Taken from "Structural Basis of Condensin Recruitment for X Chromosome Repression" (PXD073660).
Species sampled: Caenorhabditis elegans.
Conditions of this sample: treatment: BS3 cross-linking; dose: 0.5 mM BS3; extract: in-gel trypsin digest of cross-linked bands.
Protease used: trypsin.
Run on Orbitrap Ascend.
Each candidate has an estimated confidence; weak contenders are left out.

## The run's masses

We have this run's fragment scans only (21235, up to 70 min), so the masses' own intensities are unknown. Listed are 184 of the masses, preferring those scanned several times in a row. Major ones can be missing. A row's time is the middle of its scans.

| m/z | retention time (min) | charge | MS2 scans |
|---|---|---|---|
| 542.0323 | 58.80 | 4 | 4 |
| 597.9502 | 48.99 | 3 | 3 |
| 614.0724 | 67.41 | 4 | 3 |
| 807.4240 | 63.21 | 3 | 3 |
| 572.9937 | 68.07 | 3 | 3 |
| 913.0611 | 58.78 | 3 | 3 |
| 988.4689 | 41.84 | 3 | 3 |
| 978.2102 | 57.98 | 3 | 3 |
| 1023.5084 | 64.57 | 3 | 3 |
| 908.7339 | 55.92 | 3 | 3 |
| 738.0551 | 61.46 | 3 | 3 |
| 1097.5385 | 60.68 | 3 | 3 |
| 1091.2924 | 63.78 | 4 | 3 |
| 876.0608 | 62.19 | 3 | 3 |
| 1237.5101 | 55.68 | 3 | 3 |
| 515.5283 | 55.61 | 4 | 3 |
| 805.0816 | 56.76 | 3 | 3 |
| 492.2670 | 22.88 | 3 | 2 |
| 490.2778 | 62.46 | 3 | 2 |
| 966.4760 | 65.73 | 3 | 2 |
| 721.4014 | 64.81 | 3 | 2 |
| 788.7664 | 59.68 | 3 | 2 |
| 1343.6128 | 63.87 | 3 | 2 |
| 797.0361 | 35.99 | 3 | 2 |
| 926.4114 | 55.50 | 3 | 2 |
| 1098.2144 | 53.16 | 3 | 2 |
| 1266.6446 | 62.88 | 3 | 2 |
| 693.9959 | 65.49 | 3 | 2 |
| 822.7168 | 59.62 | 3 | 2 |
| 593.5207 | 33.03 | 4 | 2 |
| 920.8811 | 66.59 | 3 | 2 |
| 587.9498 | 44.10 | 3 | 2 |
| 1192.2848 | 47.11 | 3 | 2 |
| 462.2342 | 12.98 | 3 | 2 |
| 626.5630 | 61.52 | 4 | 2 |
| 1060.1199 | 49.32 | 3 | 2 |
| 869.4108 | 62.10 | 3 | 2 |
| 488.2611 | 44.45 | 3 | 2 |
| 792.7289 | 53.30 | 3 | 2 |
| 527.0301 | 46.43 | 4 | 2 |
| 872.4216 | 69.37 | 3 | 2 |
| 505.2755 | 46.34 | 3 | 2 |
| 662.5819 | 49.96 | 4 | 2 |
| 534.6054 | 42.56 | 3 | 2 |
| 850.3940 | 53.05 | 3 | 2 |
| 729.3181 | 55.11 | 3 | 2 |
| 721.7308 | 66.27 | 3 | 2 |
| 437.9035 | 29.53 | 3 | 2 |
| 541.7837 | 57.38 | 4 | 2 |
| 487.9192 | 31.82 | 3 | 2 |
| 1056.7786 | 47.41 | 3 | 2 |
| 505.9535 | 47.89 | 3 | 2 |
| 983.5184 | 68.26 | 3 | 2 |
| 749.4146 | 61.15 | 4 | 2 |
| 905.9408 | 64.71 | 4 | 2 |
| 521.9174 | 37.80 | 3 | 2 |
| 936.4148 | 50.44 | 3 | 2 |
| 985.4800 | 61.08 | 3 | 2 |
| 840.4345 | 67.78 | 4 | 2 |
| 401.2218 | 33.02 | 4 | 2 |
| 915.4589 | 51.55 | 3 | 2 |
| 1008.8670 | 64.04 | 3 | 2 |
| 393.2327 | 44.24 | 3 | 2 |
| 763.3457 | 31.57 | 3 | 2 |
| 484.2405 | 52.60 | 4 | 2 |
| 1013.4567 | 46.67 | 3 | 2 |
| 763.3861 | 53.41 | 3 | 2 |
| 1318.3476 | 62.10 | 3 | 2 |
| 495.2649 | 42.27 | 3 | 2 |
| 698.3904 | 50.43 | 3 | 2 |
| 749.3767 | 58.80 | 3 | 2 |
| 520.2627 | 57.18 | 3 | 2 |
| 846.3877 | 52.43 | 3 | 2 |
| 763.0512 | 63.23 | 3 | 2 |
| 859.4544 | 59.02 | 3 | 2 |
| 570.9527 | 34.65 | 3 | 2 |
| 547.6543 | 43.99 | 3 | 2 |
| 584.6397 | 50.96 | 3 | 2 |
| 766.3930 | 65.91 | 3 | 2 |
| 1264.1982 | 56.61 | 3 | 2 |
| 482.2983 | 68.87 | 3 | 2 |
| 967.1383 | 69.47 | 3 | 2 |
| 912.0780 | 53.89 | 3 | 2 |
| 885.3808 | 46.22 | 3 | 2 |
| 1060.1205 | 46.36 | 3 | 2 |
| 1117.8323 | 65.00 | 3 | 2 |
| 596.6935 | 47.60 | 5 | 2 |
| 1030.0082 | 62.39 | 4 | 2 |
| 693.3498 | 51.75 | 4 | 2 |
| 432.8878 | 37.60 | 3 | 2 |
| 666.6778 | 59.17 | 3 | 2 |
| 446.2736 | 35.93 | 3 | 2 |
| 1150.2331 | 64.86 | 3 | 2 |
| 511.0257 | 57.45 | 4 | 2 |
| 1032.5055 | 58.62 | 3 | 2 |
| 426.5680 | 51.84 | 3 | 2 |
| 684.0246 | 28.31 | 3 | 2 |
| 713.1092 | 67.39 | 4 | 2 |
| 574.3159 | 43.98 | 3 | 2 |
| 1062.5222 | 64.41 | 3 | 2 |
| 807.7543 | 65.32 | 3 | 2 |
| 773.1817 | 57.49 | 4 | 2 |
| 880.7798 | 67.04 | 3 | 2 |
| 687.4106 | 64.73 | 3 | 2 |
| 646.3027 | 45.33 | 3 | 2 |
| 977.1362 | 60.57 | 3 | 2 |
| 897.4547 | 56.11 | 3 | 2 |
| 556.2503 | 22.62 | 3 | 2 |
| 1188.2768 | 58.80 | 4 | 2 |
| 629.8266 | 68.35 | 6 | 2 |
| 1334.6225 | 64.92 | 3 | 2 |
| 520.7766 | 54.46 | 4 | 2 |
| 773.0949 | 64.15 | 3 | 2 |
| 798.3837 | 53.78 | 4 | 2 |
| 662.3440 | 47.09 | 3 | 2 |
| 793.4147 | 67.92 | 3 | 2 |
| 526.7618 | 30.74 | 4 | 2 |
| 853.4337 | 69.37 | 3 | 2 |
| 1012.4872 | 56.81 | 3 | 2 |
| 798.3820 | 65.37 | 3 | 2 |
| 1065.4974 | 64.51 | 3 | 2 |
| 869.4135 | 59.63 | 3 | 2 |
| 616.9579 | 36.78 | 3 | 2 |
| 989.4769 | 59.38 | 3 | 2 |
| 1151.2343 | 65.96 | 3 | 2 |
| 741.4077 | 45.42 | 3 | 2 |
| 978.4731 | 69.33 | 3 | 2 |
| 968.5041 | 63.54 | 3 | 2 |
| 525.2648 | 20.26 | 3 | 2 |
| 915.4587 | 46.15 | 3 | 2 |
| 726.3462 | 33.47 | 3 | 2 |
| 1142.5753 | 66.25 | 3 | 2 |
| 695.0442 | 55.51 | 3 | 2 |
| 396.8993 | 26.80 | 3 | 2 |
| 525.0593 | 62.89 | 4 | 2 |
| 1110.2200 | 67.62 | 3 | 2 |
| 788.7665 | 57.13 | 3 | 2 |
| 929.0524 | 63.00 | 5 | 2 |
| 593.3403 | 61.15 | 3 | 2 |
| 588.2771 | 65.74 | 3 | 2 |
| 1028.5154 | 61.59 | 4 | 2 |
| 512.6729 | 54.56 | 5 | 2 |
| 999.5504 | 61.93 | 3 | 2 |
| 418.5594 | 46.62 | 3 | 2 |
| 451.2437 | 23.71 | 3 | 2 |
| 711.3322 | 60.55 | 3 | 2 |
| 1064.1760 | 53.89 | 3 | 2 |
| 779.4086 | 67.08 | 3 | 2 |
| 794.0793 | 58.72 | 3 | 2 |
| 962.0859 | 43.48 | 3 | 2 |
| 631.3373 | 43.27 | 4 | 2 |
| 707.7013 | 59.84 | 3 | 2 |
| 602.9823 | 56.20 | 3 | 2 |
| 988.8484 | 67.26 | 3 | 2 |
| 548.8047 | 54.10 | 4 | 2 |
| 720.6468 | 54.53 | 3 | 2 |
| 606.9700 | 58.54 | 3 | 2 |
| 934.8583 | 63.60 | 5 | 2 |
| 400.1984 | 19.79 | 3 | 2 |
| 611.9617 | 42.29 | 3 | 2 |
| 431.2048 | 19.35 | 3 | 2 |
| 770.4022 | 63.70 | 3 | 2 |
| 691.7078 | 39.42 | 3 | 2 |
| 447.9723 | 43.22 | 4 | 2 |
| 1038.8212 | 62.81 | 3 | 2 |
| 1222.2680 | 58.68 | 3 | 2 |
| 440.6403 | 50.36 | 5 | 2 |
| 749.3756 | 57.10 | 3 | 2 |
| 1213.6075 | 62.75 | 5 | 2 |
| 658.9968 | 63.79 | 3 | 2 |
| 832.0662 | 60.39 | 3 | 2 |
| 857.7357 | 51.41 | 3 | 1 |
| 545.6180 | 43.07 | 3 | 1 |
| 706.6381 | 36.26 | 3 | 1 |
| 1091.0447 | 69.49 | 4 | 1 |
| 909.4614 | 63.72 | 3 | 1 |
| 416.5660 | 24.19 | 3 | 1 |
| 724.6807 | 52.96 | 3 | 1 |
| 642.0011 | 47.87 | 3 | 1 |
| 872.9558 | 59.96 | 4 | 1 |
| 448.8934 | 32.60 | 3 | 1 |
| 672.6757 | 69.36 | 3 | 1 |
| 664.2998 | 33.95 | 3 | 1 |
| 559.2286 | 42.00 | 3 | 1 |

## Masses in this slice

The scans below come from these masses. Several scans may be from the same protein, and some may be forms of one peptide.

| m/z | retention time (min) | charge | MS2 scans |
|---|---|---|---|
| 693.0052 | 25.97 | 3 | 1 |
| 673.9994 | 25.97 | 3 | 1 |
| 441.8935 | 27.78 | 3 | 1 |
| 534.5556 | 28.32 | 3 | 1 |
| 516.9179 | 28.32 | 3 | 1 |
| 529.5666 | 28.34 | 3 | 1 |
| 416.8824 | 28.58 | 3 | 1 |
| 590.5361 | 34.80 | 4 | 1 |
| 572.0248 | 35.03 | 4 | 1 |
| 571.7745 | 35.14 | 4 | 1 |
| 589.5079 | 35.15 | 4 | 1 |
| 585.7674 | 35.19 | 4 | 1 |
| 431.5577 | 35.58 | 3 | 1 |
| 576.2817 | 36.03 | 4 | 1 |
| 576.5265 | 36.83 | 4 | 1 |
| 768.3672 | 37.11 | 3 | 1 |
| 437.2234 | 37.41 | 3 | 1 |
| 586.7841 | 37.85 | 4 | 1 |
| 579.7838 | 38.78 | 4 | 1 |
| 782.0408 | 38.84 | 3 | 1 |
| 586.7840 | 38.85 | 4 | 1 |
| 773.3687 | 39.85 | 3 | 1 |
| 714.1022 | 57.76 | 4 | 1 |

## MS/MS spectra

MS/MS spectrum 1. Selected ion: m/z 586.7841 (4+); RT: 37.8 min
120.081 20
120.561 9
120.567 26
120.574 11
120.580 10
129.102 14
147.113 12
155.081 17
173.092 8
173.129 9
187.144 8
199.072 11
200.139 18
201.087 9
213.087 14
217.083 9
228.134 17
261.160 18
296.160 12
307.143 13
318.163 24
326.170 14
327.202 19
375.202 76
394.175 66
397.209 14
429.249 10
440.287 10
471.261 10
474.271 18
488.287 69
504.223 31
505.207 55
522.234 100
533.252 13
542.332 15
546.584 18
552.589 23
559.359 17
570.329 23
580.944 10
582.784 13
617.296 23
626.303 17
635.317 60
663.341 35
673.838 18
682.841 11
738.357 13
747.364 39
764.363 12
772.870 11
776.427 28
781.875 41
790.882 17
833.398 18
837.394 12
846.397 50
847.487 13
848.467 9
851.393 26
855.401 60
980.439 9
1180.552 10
First choice: (ac)-GTIANDKGEHVSIESEIQSC(cam)K, 80%
Fragment ions:
147.113 → y1
307.143 → y2
394.175 → y3
522.234 → y4
635.317 → y5
318.163 → y5^2
764.363 → y6
851.393 → y7
980.439 → y8
1180.552 → y10
201.087 → b2
533.252 → b10^2
582.784 → b11^2
626.303 → b12^2
682.841 → b13^2
747.364 → b14^2
790.882 → b15^2
855.401 → b16^2
129.102 → y1-H2O
504.223 → y4-H2O
505.207 → y4-NH3
296.160 → b3-H2O
673.838 → b13-H2O^2
738.357 → b14-H2O^2
781.875 → b15-H2O^2
846.397 → b16-H2O^2
173.092 → a2
199.072 → int. ES-H2O
217.083 → int. ES

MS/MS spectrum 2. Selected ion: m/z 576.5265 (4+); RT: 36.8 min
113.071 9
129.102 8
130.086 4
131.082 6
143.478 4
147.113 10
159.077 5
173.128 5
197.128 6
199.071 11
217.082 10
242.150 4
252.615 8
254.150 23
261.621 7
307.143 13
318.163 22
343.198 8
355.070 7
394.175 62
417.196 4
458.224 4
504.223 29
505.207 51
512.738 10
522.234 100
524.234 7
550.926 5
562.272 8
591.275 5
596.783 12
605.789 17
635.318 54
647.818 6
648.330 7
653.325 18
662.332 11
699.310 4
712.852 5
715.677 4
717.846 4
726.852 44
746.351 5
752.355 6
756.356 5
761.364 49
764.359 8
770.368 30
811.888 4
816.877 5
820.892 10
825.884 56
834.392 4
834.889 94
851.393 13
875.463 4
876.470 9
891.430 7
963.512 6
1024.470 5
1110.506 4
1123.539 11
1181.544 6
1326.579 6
First choice: GTIAN(deam)DKGEHVSIESEIQSC(cam)K, 95%
Fragment ions:
147.113 → y1
307.143 → y2
394.175 → y3
522.234 → y4
261.621 → y4^2
635.318 → y5
318.163 → y5^2
764.359 → y6
851.393 → y7
715.677 → y19^3
159.077 → b2
343.198 → b4
458.224 → b5
1024.470 → b10
512.738 → b10^2
1123.539 → b11
562.272 → b11^2
605.789 → b12^2
662.332 → b13^2
726.852 → b14^2
770.368 → b15^2
834.889 → b16^2
891.430 → b17^2
129.102 → y1-H2O
130.086 → y1-NH3
504.223 → y4-H2O
505.207 → y4-NH3
252.615 → y4-H2O^2
746.351 → y6-H2O
417.196 → y7-H2O^2
254.150 → b3-H2O
596.783 → b12-H2O^2
653.325 → b13-H2O^2
717.846 → b14-H2O^2
761.364 → b15-H2O^2
825.884 → b16-H2O^2
131.082 → a2
199.071 → int. ES-H2O
217.082 → int. ES
242.150 → int. IQ

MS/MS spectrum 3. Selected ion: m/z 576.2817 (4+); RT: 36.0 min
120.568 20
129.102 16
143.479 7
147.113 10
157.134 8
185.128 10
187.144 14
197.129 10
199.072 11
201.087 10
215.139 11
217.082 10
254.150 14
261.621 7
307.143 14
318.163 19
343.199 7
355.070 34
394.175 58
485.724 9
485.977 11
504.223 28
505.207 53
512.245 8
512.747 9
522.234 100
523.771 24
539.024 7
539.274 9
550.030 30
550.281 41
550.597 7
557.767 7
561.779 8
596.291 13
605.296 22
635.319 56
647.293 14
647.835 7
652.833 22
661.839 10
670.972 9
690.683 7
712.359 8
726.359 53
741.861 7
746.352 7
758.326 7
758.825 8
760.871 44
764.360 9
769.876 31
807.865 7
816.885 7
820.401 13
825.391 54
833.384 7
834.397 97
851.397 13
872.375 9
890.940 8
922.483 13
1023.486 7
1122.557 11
Against scan 2, the neutral mass is about 0.98 Da lighter. Shared peaks include scan 2's y2, y3, y4, y4^2, y5, y5^2, y6 and y7. Moved by the same mass, divided by the ion's charge: scan 2's b10 to 1023.486, b10^2 to 512.245, b11 to 1122.557, b11^2 to 561.779, b12^2 to 605.296.
First choice: GTIANDKGEHVSIESEIQSC(cam)K, 99%
Fragment ions:
147.113 → y1
307.143 → y2
394.175 → y3
522.234 → y4
261.621 → y4^2
635.319 → y5
318.163 → y5^2
764.360 → y6
851.397 → y7
343.199 → b4
1023.486 → b10
512.245 → b10^2
1122.557 → b11
561.779 → b11^2
605.296 → b12^2
661.839 → b13^2
726.359 → b14^2
769.876 → b15^2
834.397 → b16^2
890.940 → b17^2
129.102 → y1-H2O
504.223 → y4-H2O
505.207 → y4-NH3
746.352 → y6-H2O
833.384 → y7-H2O
254.150 → b3-H2O
596.291 → b12-H2O^2
652.833 → b13-H2O^2
760.871 → b15-H2O^2
825.391 → b16-H2O^2
157.134 → int. IA-CO
185.128 → int. IA
187.144 → int. TI-CO
197.129 → int. TI-H2O
199.072 → int. ES-H2O
215.139 → int. TI
217.082 → int. ES
512.747 → b10^2 isotope

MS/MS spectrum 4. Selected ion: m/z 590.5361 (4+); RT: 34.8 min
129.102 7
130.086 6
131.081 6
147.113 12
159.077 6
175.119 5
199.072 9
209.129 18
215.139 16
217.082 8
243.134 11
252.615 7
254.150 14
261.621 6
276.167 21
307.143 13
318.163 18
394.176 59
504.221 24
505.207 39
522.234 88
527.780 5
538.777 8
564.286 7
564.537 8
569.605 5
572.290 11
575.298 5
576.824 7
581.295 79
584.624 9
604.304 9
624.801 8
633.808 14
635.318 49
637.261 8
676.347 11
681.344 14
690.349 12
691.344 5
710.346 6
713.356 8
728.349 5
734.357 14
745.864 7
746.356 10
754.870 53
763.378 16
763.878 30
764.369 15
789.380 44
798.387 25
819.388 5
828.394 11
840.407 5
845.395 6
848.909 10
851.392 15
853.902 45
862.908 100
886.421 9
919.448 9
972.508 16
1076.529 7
Against scan 3, this peptide measures about 57.02 Da heavier. Recurring here: that scan's y1, y2, y3, y4, y4^2, y5, y5^2 and y7. Shifted by that mass, divided by the ion's charge: that scan's b12^2 to 633.808, b13^2 to 690.349, b14^2 to 754.870, b15^2 to 798.387, b16^2 to 862.908.
First choice: GTIANDKGEH(cam)VSIESEIQSC(cam)K, 50% or GTIANDK(cam)GEHVSIESEIQSC(cam)K, 10%
Positional isomers that this scan does not fully resolve.
Fragment ions for the leading candidate:
147.113 → y1
307.143 → y2
394.176 → y3
522.234 → y4
261.621 → y4^2
635.318 → y5
318.163 → y5^2
851.392 → y7
734.357 → y19^3
159.077 → b2
886.421 → b9
633.808 → b12^2
690.349 → b13^2
754.870 → b14^2
798.387 → b15^2
862.908 → b16^2
919.448 → b17^2
129.102 → y1-H2O
130.086 → y1-NH3
504.221 → y4-H2O
505.207 → y4-NH3
252.615 → y4-H2O^2
746.356 → y6-H2O
728.349 → y12-H2O^2
254.150 → b3-H2O
624.801 → b12-H2O^2
681.344 → b13-H2O^2
745.864 → b14-H2O^2
789.380 → b15-H2O^2
853.902 → b16-H2O^2
131.081 → a2
199.072 → int. ES-H2O
215.139 → int. TI
217.082 → int. ES
243.134 → int. IE

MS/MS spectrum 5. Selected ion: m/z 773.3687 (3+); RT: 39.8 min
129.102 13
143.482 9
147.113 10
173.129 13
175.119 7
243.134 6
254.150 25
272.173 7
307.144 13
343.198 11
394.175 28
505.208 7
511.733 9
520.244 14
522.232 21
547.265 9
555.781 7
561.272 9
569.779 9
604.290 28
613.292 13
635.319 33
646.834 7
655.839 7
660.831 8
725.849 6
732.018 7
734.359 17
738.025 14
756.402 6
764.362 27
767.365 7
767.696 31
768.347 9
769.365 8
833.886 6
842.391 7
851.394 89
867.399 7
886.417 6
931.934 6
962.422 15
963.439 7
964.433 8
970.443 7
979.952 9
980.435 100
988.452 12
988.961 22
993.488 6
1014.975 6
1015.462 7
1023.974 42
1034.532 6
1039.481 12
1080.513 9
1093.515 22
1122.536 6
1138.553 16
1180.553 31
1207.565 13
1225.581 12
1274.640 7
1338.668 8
Against scan 3, this peptide measures about 15.99 Da heavier. The peaks in common include that scan's b4, y1, y2, y3, y4, y5, y6 and y7. Shifted by that mass, divided by the ion's charge: scan 3's b10 to 1039.481, b10^2 to 520.244, b11 to 1138.553, b11^2 to 569.779, b12^2 to 613.292.
First choice: GTIANDKGEH(ox)VSIESEIQSC(cam)K, 75%
Fragment ions:
147.113 → y1
307.144 → y2
394.175 → y3
522.232 → y4
635.319 → y5
764.362 → y6
851.394 → y7
980.435 → y8
1093.515 → y9
547.265 → y9^2
1180.553 → y10
988.452 → y17^2
1023.974 → y18^2
1080.513 → y19^2
343.198 → b4
1039.481 → b10
520.244 → b10^2
1138.553 → b11
569.779 → b11^2
1225.581 → b12
613.292 → b12^2
1338.668 → b13
734.359 → b14^2
842.391 → b16^2
129.102 → y1-H2O
505.208 → y4-NH3
962.422 → y8-H2O
1014.975 → y18-H2O^2
1015.462 → y18-NH3^2
1122.536 → y20-NH3^2
254.150 → b3-H2O
511.733 → b10-NH3^2
1207.565 → b12-H2O
604.290 → b12-H2O^2
660.831 → b13-H2O^2
725.849 → b14-NH3^2
769.365 → b15-NH3^2
833.886 → b16-NH3^2
767.365 → precursor-H2O^3
767.696 → precursor-NH3^3
243.134 → int. IE
988.961 → y17^2 isotope

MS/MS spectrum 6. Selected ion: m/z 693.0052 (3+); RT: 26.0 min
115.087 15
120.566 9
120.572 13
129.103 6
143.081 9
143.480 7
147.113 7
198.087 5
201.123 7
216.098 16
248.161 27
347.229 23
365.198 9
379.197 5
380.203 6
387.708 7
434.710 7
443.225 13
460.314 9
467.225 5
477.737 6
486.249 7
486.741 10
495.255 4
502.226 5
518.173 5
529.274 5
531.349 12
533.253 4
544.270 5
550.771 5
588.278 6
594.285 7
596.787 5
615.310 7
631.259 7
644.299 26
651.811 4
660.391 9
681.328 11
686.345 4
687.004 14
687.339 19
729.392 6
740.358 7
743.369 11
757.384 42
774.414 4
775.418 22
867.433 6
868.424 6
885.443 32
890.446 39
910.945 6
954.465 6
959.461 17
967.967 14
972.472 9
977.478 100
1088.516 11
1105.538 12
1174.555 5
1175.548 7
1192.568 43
First choice: AANSK(cam)DIQSQSDDEALVTK, 65% or AANSKD(cam)IQSQSDDEALVTK, 10%
Positional isomers that this scan does not fully resolve.
Fragment ions for the leading candidate:
147.113 → y1
248.161 → y2
347.229 → y3
460.314 → y4
531.349 → y5
660.391 → y6
775.418 → y7
890.446 → y8
977.478 → y9
1105.538 → y10
1192.568 → y11
596.787 → y11^2
867.433 → y15^2
910.945 → y16^2
967.967 → y17^2
143.081 → b2
529.274 → b5
644.299 → b6
757.384 → b7
379.197 → b7^2
885.443 → b8
443.225 → b8^2
972.472 → b9
486.741 → b9^2
550.771 → b10^2
594.285 → b11^2
129.103 → y1-H2O
959.461 → y9-H2O
1088.516 → y10-NH3
544.270 → y10-H2O^2
1174.555 → y11-H2O
1175.548 → y11-NH3
588.278 → y11-NH3^2
740.358 → b7-NH3
868.424 → b8-NH3
434.710 → b8-NH3^2
954.465 → b9-H2O
477.737 → b9-H2O^2
115.087 → a2
729.392 → a7
687.004 → precursor-H2O^3
198.087 → int. QS-H2O
201.123 → int. VT
216.098 → int. QS
502.226 → int. NSK(cam)D
687.339 → precursor-H2O^3 isotope

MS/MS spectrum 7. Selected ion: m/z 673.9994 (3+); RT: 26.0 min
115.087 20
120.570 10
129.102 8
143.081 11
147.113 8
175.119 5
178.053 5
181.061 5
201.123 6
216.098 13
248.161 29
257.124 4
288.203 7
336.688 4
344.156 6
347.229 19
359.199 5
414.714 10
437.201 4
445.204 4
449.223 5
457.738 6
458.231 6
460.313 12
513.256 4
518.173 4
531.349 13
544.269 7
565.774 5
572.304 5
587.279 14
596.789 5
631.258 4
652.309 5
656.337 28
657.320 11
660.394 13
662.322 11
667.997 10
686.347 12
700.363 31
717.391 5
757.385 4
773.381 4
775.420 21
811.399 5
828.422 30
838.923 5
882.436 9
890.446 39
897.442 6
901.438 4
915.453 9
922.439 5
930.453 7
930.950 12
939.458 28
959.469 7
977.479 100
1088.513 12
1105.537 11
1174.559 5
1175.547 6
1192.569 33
First choice: AANSKDIQSQSDDEALVTK, 99%
Fragment ions:
147.113 → y1
248.161 → y2
347.229 → y3
460.313 → y4
531.349 → y5
660.394 → y6
775.420 → y7
890.446 → y8
977.479 → y9
1105.537 → y10
1192.569 → y11
596.789 → y11^2
838.923 → y15^2
882.436 → y16^2
939.458 → y17^2
143.081 → b2
257.124 → b3
344.156 → b4
587.279 → b6
700.363 → b7
828.422 → b8
414.714 → b8^2
915.453 → b9
458.231 → b9^2
565.774 → b11^2
129.102 → y1-H2O
959.469 → y9-H2O
1088.513 → y10-NH3
544.269 → y10-H2O^2
1174.559 → y11-H2O
1175.547 → y11-NH3
652.309 → y12-NH3^2
930.453 → y17-H2O^2
930.950 → y17-NH3^2
811.399 → b8-NH3
897.442 → b9-H2O
449.223 → b9-H2O^2
513.256 → b10-H2O^2
115.087 → a2
667.997 → precursor-H2O^3
201.123 → int. VT
216.098 → int. QS
445.204 → int. NSKD

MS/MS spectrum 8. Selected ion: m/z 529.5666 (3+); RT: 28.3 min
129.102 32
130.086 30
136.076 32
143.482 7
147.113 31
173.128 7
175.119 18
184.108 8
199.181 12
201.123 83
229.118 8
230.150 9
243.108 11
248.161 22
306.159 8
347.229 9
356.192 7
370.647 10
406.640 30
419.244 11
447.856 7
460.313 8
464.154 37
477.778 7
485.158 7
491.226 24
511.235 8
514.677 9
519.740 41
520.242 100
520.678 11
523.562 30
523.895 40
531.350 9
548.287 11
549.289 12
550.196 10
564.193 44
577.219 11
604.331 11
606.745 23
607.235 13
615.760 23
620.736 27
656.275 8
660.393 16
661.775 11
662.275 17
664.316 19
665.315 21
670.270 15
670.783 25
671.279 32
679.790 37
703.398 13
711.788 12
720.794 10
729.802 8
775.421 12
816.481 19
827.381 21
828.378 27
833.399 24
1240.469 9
Compared with scan 7, this peptide measures about 433.30 Da lighter. Shared peaks include that scan's y1, y2, y3, y4, y5, y6 and y7.
First choice: DIQSQSDDEALVTK plus a calcium ion in place of two protons (+37.947 Da), site not determined, 90%
Fragment ions:
147.113 → y1
248.161 → y2
347.229 → y3
460.313 → y4
531.350 → y5
660.393 → y6
775.421 → y7
615.760 → y11^2
679.790 → y12^2
491.226 → y13^3
229.118 → b2
1240.469 → b11
129.102 → y1-H2O
130.086 → y1-NH3
230.150 → y2-H2O
670.783 → y12-H2O^2
671.279 → y12-NH3^2
201.123 → a2
523.562 → precursor-H2O^3
523.895 → precursor-NH3^3

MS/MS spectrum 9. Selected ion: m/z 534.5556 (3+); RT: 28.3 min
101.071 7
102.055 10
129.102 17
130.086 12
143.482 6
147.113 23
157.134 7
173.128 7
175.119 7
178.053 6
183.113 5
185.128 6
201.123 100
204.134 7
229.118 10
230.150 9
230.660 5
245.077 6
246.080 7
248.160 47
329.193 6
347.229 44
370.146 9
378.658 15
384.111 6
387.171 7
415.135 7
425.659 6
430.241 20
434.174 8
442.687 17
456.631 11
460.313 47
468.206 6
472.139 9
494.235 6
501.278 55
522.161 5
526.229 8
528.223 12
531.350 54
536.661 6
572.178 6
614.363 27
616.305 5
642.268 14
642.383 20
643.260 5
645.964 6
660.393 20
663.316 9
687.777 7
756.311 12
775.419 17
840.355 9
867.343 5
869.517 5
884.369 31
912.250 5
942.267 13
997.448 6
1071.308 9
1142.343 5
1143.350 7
Relative to scan 8, this peptide measures about 14.97 Da heavier. Shared peaks include scan 8's b2, y1, y2, y3, y4, y5, y6 and y7.
First choice: DIQSQSDDEALVTK, carrying an iron(III) ion in place of three protons (+52.911 Da) at an undetermined site, 90%
Fragment ions:
147.113 → y1
248.160 → y2
347.229 → y3
460.313 → y4
230.660 → y4^2
531.350 → y5
660.393 → y6
775.419 → y7
229.118 → b2
942.267 → b8
1071.308 → b9
1142.343 → b10
129.102 → y1-H2O
130.086 → y1-NH3
230.150 → y2-H2O
642.383 → y6-H2O
642.268 → b6-NH3
201.123 → a2
157.134 → int. AL-CO
185.128 → int. AL
245.077 → int. DE
101.071 → immonium Q
102.055 → immonium E
1143.350 → b10 isotope

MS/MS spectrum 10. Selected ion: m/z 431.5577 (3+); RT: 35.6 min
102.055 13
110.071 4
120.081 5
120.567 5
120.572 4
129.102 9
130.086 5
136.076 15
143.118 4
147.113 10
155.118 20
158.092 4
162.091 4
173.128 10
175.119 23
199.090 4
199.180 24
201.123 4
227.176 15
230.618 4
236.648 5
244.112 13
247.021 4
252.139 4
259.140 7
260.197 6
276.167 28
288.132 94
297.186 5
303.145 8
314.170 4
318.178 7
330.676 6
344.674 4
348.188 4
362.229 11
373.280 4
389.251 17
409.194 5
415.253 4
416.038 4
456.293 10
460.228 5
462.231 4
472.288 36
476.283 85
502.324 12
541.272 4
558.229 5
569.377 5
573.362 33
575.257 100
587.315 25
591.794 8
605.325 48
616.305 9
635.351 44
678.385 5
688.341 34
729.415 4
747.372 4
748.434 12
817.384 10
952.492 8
First choice: (+26)-YRNDLESLTR, 75%
Fragment ions:
175.119 → y1
276.167 → y2
389.251 → y3
476.283 → y4
605.325 → y5
460.228 → b3
230.618 → b3^2
575.257 → b4
288.132 → b4^2
688.341 → b5
344.674 → b5^2
817.384 → b6
409.194 → b6^2
158.092 → y1-NH3
259.140 → y2-NH3
587.315 → y5-H2O
558.229 → b4-NH3
162.091 → a1
173.128 → int. SL-CO
201.123 → int. SL
102.055 → immonium E
136.076 → immonium Y

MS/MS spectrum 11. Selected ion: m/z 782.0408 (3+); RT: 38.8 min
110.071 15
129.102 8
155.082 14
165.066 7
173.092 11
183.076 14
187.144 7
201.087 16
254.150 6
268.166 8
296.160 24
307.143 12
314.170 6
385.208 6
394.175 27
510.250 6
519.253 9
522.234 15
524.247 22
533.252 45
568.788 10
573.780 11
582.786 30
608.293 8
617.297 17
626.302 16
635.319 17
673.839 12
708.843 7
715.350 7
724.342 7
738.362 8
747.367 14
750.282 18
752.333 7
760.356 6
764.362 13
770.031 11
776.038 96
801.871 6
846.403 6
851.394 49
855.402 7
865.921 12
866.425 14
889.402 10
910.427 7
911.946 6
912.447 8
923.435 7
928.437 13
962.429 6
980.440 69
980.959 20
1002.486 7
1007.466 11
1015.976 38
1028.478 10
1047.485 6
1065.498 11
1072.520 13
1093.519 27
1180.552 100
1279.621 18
Relative to scan 3, the neutral mass is about 42.00 Da heavier. Shared peaks include that scan's y2, y3, y4, y5, y6 and y7. Moved by the same mass, divided by the ion's charge: that scan's b4 to 385.208, b10 to 1065.498, b10^2 to 533.252, b11^2 to 582.786, b12^2 to 626.302.
First choice: (ac)-GTIANDKGEHVSIESEIQSC(cam)K, 75%
Fragment ions:
307.143 → y2
394.175 → y3
522.234 → y4
635.319 → y5
764.362 → y6
851.394 → y7
980.440 → y8
1093.519 → y9
1180.552 → y10
1279.621 → y11
708.843 → y12^2
801.871 → y14^2
865.921 → y15^2
923.435 → y16^2
1015.976 → y18^2
1072.520 → y19^2
715.350 → y19^3
201.087 → b2
314.170 → b3
385.208 → b4
928.437 → b9
1065.498 → b10
533.252 → b10^2
582.786 → b11^2
626.302 → b12^2
747.367 → b14^2
855.402 → b16^2
911.946 → b17^2
129.102 → y1-H2O
962.429 → y8-H2O
1007.466 → y18-NH3^2
183.076 → b2-H2O
296.160 → b3-H2O
910.427 → b9-H2O
1047.485 → b10-H2O
524.247 → b10-H2O^2
573.780 → b11-H2O^2
673.839 → b13-H2O^2
738.362 → b14-H2O^2
846.403 → b16-H2O^2
173.092 → a2
776.038 → precursor-H2O^3
110.071 → immonium H
866.425 → y15^2 isotope
912.447 → b17^2 isotope

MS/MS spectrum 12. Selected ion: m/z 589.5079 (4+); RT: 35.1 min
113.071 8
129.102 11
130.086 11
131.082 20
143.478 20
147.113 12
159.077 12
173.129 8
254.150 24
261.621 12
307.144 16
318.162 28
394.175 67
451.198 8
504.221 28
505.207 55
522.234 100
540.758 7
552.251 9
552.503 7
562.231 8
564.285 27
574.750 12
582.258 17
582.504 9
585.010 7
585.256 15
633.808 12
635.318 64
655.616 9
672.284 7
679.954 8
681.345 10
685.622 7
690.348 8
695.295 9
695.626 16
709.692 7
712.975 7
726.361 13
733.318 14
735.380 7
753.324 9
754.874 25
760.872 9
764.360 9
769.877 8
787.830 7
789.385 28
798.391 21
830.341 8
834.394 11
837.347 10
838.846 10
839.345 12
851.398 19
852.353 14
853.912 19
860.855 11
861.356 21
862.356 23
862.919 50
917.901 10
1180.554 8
First choice: GTIANDKGEHVSIESEIQSC(cam)K with an iron(III) ion in place of three protons (+52.911 Da); the site is not settled, 40%
Fragment ions:
147.113 → y1
307.144 → y2
394.175 → y3
522.234 → y4
261.621 → y4^2
635.318 → y5
318.162 → y5^2
764.360 → y6
851.398 → y7
695.295 → y18^3
159.077 → b2
860.855 → b16^2
129.102 → y1-H2O
130.086 → y1-NH3
504.221 → y4-H2O
505.207 → y4-NH3
254.150 → b3-H2O
131.082 → a2
585.010 → precursor-H2O^4
585.256 → precursor-NH3^4
695.626 → y18^3 isotope
861.356 → b16^2 isotope

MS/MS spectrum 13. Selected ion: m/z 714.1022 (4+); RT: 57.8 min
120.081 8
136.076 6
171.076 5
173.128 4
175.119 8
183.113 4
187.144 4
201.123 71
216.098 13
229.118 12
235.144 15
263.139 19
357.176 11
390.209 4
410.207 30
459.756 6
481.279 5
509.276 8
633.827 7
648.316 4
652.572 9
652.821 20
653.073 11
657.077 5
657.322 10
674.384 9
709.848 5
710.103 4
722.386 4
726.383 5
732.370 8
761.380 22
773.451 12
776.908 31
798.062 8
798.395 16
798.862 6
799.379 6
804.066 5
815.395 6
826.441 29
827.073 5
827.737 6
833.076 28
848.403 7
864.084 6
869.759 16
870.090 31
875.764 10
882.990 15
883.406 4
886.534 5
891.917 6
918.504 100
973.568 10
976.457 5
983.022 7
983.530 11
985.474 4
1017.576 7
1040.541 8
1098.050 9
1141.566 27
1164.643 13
First choice: DIQSQSDDEALVTK(cam)YRNDLESLTR, 85%
Fragment ions:
175.119 → y1
633.827 → y10^2
726.383 → y11^2
776.908 → y12^2
826.441 → y13^2
882.990 → y14^2
918.504 → y15^2
983.022 → y16^2
1040.541 → y17^2
1098.050 → y18^2
732.370 → y18^3
1141.566 → y19^2
761.380 → y19^3
804.066 → y20^3
833.076 → y21^3
875.764 → y22^3
657.077 → y22^4
229.118 → b2
357.176 → b3
201.123 → a2
709.848 → precursor-NH3^4
216.098 → int. QS
136.076 → immonium Y
710.103 → precursor-NH3^4 isotope
983.530 → y16^2 isotope

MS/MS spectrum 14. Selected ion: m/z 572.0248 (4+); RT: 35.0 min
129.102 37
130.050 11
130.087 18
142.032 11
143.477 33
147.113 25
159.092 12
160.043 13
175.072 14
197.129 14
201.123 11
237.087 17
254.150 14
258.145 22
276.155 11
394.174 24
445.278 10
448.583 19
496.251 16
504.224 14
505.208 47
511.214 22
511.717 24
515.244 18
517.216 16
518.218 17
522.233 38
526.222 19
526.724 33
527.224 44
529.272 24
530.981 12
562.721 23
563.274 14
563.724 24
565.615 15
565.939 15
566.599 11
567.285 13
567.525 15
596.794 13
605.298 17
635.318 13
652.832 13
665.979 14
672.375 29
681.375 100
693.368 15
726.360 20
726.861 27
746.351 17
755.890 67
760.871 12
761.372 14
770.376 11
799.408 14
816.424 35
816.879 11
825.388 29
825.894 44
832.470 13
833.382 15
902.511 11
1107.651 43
First choice: no peptide assigned

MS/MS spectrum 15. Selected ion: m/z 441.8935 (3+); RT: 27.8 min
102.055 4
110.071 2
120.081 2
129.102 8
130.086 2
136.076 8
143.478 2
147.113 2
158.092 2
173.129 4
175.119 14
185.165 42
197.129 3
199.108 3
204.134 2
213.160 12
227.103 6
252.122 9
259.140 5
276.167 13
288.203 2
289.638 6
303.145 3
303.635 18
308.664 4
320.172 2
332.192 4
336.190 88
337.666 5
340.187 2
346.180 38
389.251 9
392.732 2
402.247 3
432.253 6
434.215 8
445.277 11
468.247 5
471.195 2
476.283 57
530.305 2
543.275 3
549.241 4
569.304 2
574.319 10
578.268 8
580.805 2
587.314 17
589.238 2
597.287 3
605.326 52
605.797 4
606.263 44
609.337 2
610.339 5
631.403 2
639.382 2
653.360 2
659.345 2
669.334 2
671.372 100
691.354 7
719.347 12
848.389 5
First choice: YRND(cam)LESLTR, 90%
Fragment ions:
175.119 → y1
276.167 → y2
389.251 → y3
476.283 → y4
605.326 → y5
580.805 → y9^2
320.172 → b2
434.215 → b3
606.263 → b4
303.635 → b4^2
719.347 → b5
848.389 → b6
158.092 → y1-NH3
259.140 → y2-NH3
587.314 → y5-H2O
303.145 → b2-NH3
589.238 → b4-NH3
578.268 → a4
691.354 → a5
102.055 → immonium E
136.076 → immonium Y

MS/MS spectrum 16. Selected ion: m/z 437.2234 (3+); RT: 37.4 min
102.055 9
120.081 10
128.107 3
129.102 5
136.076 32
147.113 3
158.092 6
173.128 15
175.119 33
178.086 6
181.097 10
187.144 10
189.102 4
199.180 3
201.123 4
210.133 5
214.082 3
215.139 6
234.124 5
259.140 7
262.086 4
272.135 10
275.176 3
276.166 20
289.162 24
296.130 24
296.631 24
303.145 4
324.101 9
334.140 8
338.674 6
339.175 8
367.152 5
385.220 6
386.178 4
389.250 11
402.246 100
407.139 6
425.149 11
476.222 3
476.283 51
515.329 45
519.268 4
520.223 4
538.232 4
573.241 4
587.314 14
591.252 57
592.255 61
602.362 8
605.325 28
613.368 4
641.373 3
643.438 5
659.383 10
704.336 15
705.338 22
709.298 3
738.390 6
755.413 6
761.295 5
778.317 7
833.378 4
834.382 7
Relative to scan 15, this peptide measures about 14.01 Da lighter. Shared peaks include that scan's y1, y2, y3, y4 and y5. Moved by the same mass, divided by the ion's charge: that scan's b4^2 to 296.631, b5 to 705.338, b6 to 834.382.
First choice: (carb)-YRNDLESLTR, 50%
Fragment ions:
175.119 → y1
276.166 → y2
389.250 → y3
476.283 → y4
605.325 → y5
296.631 → b4^2
705.338 → b5
834.382 → b6
158.092 → y1-NH3
259.140 → y2-NH3
587.314 → y5-H2O
386.178 → int. RND
102.055 → immonium E
136.076 → immonium Y

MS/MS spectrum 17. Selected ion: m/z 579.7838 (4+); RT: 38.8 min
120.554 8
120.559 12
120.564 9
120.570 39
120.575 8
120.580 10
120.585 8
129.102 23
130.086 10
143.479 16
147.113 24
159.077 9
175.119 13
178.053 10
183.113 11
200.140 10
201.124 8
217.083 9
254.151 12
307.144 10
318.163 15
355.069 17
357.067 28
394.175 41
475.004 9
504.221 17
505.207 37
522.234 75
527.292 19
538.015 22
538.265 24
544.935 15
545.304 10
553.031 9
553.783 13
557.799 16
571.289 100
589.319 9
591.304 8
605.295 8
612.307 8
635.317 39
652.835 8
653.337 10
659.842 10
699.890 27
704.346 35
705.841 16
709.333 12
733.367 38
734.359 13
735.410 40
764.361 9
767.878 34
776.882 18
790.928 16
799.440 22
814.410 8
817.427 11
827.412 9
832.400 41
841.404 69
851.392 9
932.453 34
First choice: unassigned

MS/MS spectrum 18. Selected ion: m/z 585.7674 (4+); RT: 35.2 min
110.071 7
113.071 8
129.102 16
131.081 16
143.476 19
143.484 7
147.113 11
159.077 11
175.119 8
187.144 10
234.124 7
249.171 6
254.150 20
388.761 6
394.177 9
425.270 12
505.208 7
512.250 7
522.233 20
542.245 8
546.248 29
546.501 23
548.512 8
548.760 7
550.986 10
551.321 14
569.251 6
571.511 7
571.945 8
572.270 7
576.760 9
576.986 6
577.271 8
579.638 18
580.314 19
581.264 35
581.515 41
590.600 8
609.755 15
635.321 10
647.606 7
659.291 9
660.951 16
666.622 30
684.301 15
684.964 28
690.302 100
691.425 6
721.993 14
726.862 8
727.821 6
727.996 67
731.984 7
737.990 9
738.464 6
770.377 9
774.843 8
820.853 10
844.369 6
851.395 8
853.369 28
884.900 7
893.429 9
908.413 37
Compared with scan 3, this peptide measures about 37.94 Da heavier. Shared peaks include scan 3's b10^2, y1, y3, y4, y5 and y7. Moved by the same mass, divided by the ion's charge: that scan's b16^2 to 853.369.
First choice: GTIANDKGEHVSIESEIQSC(cam)K, carrying a calcium ion in place of two protons (+37.947 Da) at an undetermined site, 90%
Fragment ions:
147.113 → y1
394.177 → y3
522.233 → y4
635.321 → y5
851.395 → y7
609.755 → y10^2
659.291 → y11^2
727.821 → y12^2
820.853 → y14^2
884.900 → y15^2
666.622 → y17^3
690.302 → y18^3
727.996 → y19^3
546.248 → y19^4
571.511 → y20^4
159.077 → b2
572.270 → b6
512.250 → b10^2
853.369 → b16^2
569.251 → b16^3
731.984 → b20^3
129.102 → y1-H2O
505.208 → y4-NH3
254.150 → b3-H2O
844.369 → b16-H2O^2
131.081 → a2
581.264 → precursor-H2O^4
581.515 → precursor-NH3^4
110.071 → immonium H
546.501 → y19^4 isotope

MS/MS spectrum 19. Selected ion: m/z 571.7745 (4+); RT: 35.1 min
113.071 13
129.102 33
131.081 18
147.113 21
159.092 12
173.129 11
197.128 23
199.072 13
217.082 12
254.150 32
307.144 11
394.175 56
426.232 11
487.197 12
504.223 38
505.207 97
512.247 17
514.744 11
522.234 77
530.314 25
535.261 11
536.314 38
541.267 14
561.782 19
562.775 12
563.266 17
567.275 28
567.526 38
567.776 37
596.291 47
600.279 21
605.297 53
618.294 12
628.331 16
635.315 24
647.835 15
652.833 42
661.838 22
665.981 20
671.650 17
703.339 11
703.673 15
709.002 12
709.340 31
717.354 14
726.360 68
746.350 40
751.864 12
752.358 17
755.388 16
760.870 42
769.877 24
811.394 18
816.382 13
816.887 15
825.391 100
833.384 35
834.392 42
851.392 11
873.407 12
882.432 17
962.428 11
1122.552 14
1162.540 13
First choice: GTIANDKGEHVSIESE(-h2o)IQSC(cam)K, 35% or GTIANDKGEHVS(-h2o)IESEIQSC(cam)K, 20% or GTIANDKGEHVSIES(-h2o)EIQSC(cam)K, 15% or GTIANDKGEHVSIE(-h2o)SEIQSC(cam)K, 10%
Positional isomers that this scan does not fully resolve.
Fragment ions for the leading candidate:
147.113 → y1
307.144 → y2
394.175 → y3
522.234 → y4
635.315 → y5
746.350 → y6
833.384 → y7
962.428 → y8
1162.540 → y10
671.650 → y18^3
709.340 → y19^3
512.247 → b10^2
1122.552 → b11
561.782 → b11^2
605.297 → b12^2
661.838 → b13^2
726.360 → b14^2
769.877 → b15^2
825.391 → b16^2
129.102 → y1-H2O
504.223 → y4-H2O
505.207 → y4-NH3
618.294 → y5-NH3
254.150 → b3-H2O
596.291 → b12-H2O^2
652.833 → b13-H2O^2
717.354 → b14-H2O^2
760.870 → b15-H2O^2
816.382 → b16-H2O^2
131.081 → a2
567.275 → precursor-H2O^4
567.526 → precursor-NH3^4
199.072 → int. SE(-h2o)
217.082 → int. ES
567.776 → precursor-NH3^4 isotope
816.887 → b16-H2O^2 isotope

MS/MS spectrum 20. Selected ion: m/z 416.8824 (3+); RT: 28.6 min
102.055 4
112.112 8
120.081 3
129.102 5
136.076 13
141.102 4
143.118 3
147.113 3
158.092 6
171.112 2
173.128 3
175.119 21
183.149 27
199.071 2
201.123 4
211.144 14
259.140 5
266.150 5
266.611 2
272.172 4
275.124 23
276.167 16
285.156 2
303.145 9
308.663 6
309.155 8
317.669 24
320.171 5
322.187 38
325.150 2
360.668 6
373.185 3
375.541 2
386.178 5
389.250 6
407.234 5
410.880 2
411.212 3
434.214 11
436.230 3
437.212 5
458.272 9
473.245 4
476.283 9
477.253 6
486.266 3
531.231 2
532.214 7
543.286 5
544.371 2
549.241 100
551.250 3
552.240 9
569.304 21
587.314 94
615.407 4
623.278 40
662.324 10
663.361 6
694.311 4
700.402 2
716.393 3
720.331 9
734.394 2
Relative to scan 15, this peptide measures about 75.03 Da lighter. Shared peaks include scan 15's b2, b3, y1, y2, y3 and y4. Moved by the same mass, divided by the ion's charge: scan 15's y9^2 to 543.286.
First choice: YRNDLE(-h2o)SLTR, 65% or YRNDLES(-h2o)LTR, 25%
Positional isomers that this scan does not fully resolve.
Fragment ions for the leading candidate:
175.119 → y1
276.167 → y2
389.250 → y3
476.283 → y4
587.314 → y5
700.402 → y6
543.286 → y9^2
320.171 → b2
434.214 → b3
549.241 → b4
275.124 → b4^2
662.324 → b5
158.092 → y1-NH3
259.140 → y2-NH3
458.272 → y4-H2O
569.304 → y5-H2O
285.156 → y5-H2O^2
303.145 → b2-NH3
531.231 → b4-H2O
532.214 → b4-NH3
266.611 → b4-NH3^2
410.880 → precursor-H2O^3
173.128 → int. SL-CO
199.071 → int. E(-h2o)S
201.123 → int. SL
386.178 → int. RND
136.076 → immonium Y
411.212 → precursor-H2O^3 isotope

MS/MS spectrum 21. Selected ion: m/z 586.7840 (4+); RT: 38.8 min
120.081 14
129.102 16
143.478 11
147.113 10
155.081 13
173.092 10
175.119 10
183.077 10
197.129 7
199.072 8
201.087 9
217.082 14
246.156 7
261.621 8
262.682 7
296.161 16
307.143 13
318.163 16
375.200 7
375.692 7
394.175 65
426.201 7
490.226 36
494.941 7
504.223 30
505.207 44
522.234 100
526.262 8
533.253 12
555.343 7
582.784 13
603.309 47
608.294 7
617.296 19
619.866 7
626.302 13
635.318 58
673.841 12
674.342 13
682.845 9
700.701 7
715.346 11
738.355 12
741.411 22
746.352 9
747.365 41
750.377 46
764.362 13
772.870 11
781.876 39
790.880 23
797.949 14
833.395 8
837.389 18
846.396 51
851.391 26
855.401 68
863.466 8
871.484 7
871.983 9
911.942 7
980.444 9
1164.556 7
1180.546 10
Compared with scan 3, this peptide measures about 42.01 Da heavier. Shared peaks include scan 3's y2, y3, y4, y4^2, y5, y5^2, y6 and y7. Shifted by that mass, divided by the ion's charge: that scan's b10^2 to 533.253, b11 to 1164.556, b11^2 to 582.784, b12^2 to 626.302, b13^2 to 682.845.
First choice: (ac)-GTIANDKGEHVSIESEIQSC(cam)K, 85%
Fragment ions:
147.113 → y1
307.143 → y2
394.175 → y3
522.234 → y4
261.621 → y4^2
635.318 → y5
318.163 → y5^2
764.362 → y6
851.391 → y7
426.201 → y7^2
980.444 → y8
1180.546 → y10
715.346 → y19^3
201.087 → b2
533.253 → b10^2
1164.556 → b11
582.784 → b11^2
626.302 → b12^2
682.845 → b13^2
747.365 → b14^2
790.880 → b15^2
855.401 → b16^2
911.942 → b17^2
608.294 → b17^3
129.102 → y1-H2O
504.223 → y4-H2O
505.207 → y4-NH3
746.352 → y6-H2O
183.077 → b2-H2O
296.161 → b3-H2O
673.841 → b13-H2O^2
738.355 → b14-H2O^2
781.876 → b15-H2O^2
846.396 → b16-H2O^2
173.092 → a2
199.072 → int. ES-H2O
217.082 → int. ES
674.342 → b13-H2O^2 isotope

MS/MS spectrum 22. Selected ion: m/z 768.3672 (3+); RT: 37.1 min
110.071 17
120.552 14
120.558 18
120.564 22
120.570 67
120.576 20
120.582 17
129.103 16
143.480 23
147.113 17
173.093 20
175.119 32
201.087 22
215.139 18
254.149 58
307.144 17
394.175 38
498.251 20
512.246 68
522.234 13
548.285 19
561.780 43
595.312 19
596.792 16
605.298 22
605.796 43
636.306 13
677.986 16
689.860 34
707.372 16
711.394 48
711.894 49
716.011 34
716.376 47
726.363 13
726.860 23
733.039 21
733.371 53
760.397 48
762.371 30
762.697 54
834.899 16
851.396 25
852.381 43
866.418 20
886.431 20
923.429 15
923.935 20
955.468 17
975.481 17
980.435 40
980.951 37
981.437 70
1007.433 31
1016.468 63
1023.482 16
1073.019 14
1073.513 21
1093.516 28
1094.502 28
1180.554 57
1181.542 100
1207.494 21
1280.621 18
Same neutral mass as scan 2, at another charge and at about the same time. A modification may sit on another residue here, which would move the fragments between the two sites. Recurring here: that scan's y1, y2 and y3.
First choice: GTIANDKGEHVSIESEIQ(deam)SC(cam)K, 75%
Fragment ions:
147.113 → y1
307.144 → y2
394.175 → y3
636.306 → y5
852.381 → y7
981.437 → y8
1094.502 → y9
1181.542 → y10
1280.621 → y11
866.418 → y15^2
923.935 → y16^2
980.951 → y17^2
1016.468 → y18^2
677.986 → y18^3
1073.019 → y19^2
886.431 → b9
1023.482 → b10
512.246 → b10^2
561.780 → b11^2
605.298 → b12^2
726.363 → b14^2
955.468 → b18^2
129.103 → y1-H2O
254.149 → b3-H2O
596.792 → b12-NH3^2
762.371 → precursor-H2O^3
762.697 → precursor-NH3^3
215.139 → int. TI
110.071 → immonium H
1073.513 → y19^2 isotope

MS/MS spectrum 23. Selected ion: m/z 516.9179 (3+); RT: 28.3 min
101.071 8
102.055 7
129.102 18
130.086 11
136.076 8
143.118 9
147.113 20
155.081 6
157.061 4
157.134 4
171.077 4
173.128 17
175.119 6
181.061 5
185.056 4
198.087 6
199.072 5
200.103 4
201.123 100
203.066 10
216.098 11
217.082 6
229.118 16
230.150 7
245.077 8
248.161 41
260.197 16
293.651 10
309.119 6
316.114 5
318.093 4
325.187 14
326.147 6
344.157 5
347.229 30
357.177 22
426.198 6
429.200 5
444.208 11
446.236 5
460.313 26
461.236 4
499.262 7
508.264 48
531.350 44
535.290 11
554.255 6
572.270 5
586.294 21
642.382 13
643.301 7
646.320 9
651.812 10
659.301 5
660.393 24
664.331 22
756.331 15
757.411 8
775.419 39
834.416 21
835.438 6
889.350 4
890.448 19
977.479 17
Against scan 8, the neutral mass is about 37.95 Da lighter. Recurring here: scan 8's b2, y1, y2, y3, y4, y5, y6 and y7.
First choice: DIQSQSDDEALVTK, 99%
Fragment ions:
147.113 → y1
248.161 → y2
347.229 → y3
460.313 → y4
531.350 → y5
660.393 → y6
775.419 → y7
890.448 → y8
977.479 → y9
229.118 → b2
357.177 → b3
444.208 → b4
572.270 → b5
659.301 → b6
889.350 → b8
129.102 → y1-H2O
130.086 → y1-NH3
230.150 → y2-H2O
642.382 → y6-H2O
757.411 → y7-H2O
651.812 → y12-H2O^2
426.198 → b4-H2O
554.255 → b5-H2O
201.123 → a2
185.056 → int. SD-H2O
198.087 → int. QS-H2O
203.066 → int. SD
216.098 → int. QS
217.082 → int. DE-CO
245.077 → int. DE
316.114 → int. DEA
318.093 → int. SDD
326.147 → int. QSQ-H2O
344.157 → int. QSQ
429.200 → int. DEAL
101.071 → immonium Q
102.055 → immonium E

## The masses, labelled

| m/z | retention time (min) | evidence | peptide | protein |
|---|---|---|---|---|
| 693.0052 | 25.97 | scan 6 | AANSK(cam)DIQSQSDDEALVTK (uncertain) | mix-1, if the peptide is right |
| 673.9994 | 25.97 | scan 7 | AANSKDIQSQSDDEALVTK | mix-1 |
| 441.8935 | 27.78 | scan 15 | YRND(cam)LESLTR | mix-1 |
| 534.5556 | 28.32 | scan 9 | DIQSQSDDEALVTK and an iron(III) ion in place of three protons (+52.911 Da), position not fixed by the fragments | mix-1 |
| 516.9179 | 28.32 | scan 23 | DIQSQSDDEALVTK | mix-1 |
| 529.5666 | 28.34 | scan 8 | DIQSQSDDEALVTK + a calcium ion in place of two protons (+37.947 Da) (site open) | mix-1 |
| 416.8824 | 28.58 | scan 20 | YRNDLE(-h2o)SLTR (site uncertain) | mix-1 |
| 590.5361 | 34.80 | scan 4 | GTIANDKGEH(cam)VSIESEIQSC(cam)K (uncertain) | mix-1, if the peptide is right |
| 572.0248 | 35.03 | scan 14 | unassigned | - |
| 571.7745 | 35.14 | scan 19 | GTIANDKGEHVSIESE(-h2o)IQSC(cam)K (site uncertain) | mix-1 |
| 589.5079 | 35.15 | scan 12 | GTIANDKGEHVSIESEIQSC(cam)K, carrying an iron(III) ion in place of three protons (+52.911 Da) at an undetermined site (only a guess) | mix-1, if the peptide is right |
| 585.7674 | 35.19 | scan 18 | GTIANDKGEHVSIESEIQSC(cam)K with a calcium ion in place of two protons (+37.947 Da) (unlocalised) | mix-1 |
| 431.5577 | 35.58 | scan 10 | (+26)-YRNDLESLTR (uncertain) | mix-1, if the peptide is right |
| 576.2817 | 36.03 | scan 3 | GTIANDKGEHVSIESEIQSC(cam)K | mix-1 |
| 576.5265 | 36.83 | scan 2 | GTIAN(deam)DKGEHVSIESEIQSC(cam)K | mix-1 |
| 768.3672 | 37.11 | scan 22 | GTIANDKGEHVSIESEIQ(deam)SC(cam)K (uncertain) | mix-1, if the peptide is right |
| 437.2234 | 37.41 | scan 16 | (carb)-YRNDLESLTR (uncertain) | mix-1, if the peptide is right |
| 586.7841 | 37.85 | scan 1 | (ac)-GTIANDKGEHVSIESEIQSC(cam)K (uncertain) | mix-1, if the peptide is right |
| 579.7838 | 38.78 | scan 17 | unassigned | - |
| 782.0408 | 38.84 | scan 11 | (ac)-GTIANDKGEHVSIESEIQSC(cam)K (uncertain) | mix-1, if the peptide is right |
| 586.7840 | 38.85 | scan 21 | (ac)-GTIANDKGEHVSIESEIQSC(cam)K | mix-1 |
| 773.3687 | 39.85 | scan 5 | GTIANDKGEH(ox)VSIESEIQSC(cam)K (uncertain) | mix-1, if the peptide is right |
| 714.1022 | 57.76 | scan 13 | DIQSQSDDEALVTK(cam)YRNDLESLTR | mix-1 |

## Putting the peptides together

- Scans 2, 3, 7, 8, 9, 13, 15, 18, 19, 20, 21 and 23: 5 peptides of Mitotic chromosome and X-chromosome-associated protein mix-1 (mix-1, Q09591). These scans cover residues 356-405 of its 1244 residues. Scans 1, 4, 5, 6, 10, 11, 12, 16 and 22 may belong here too.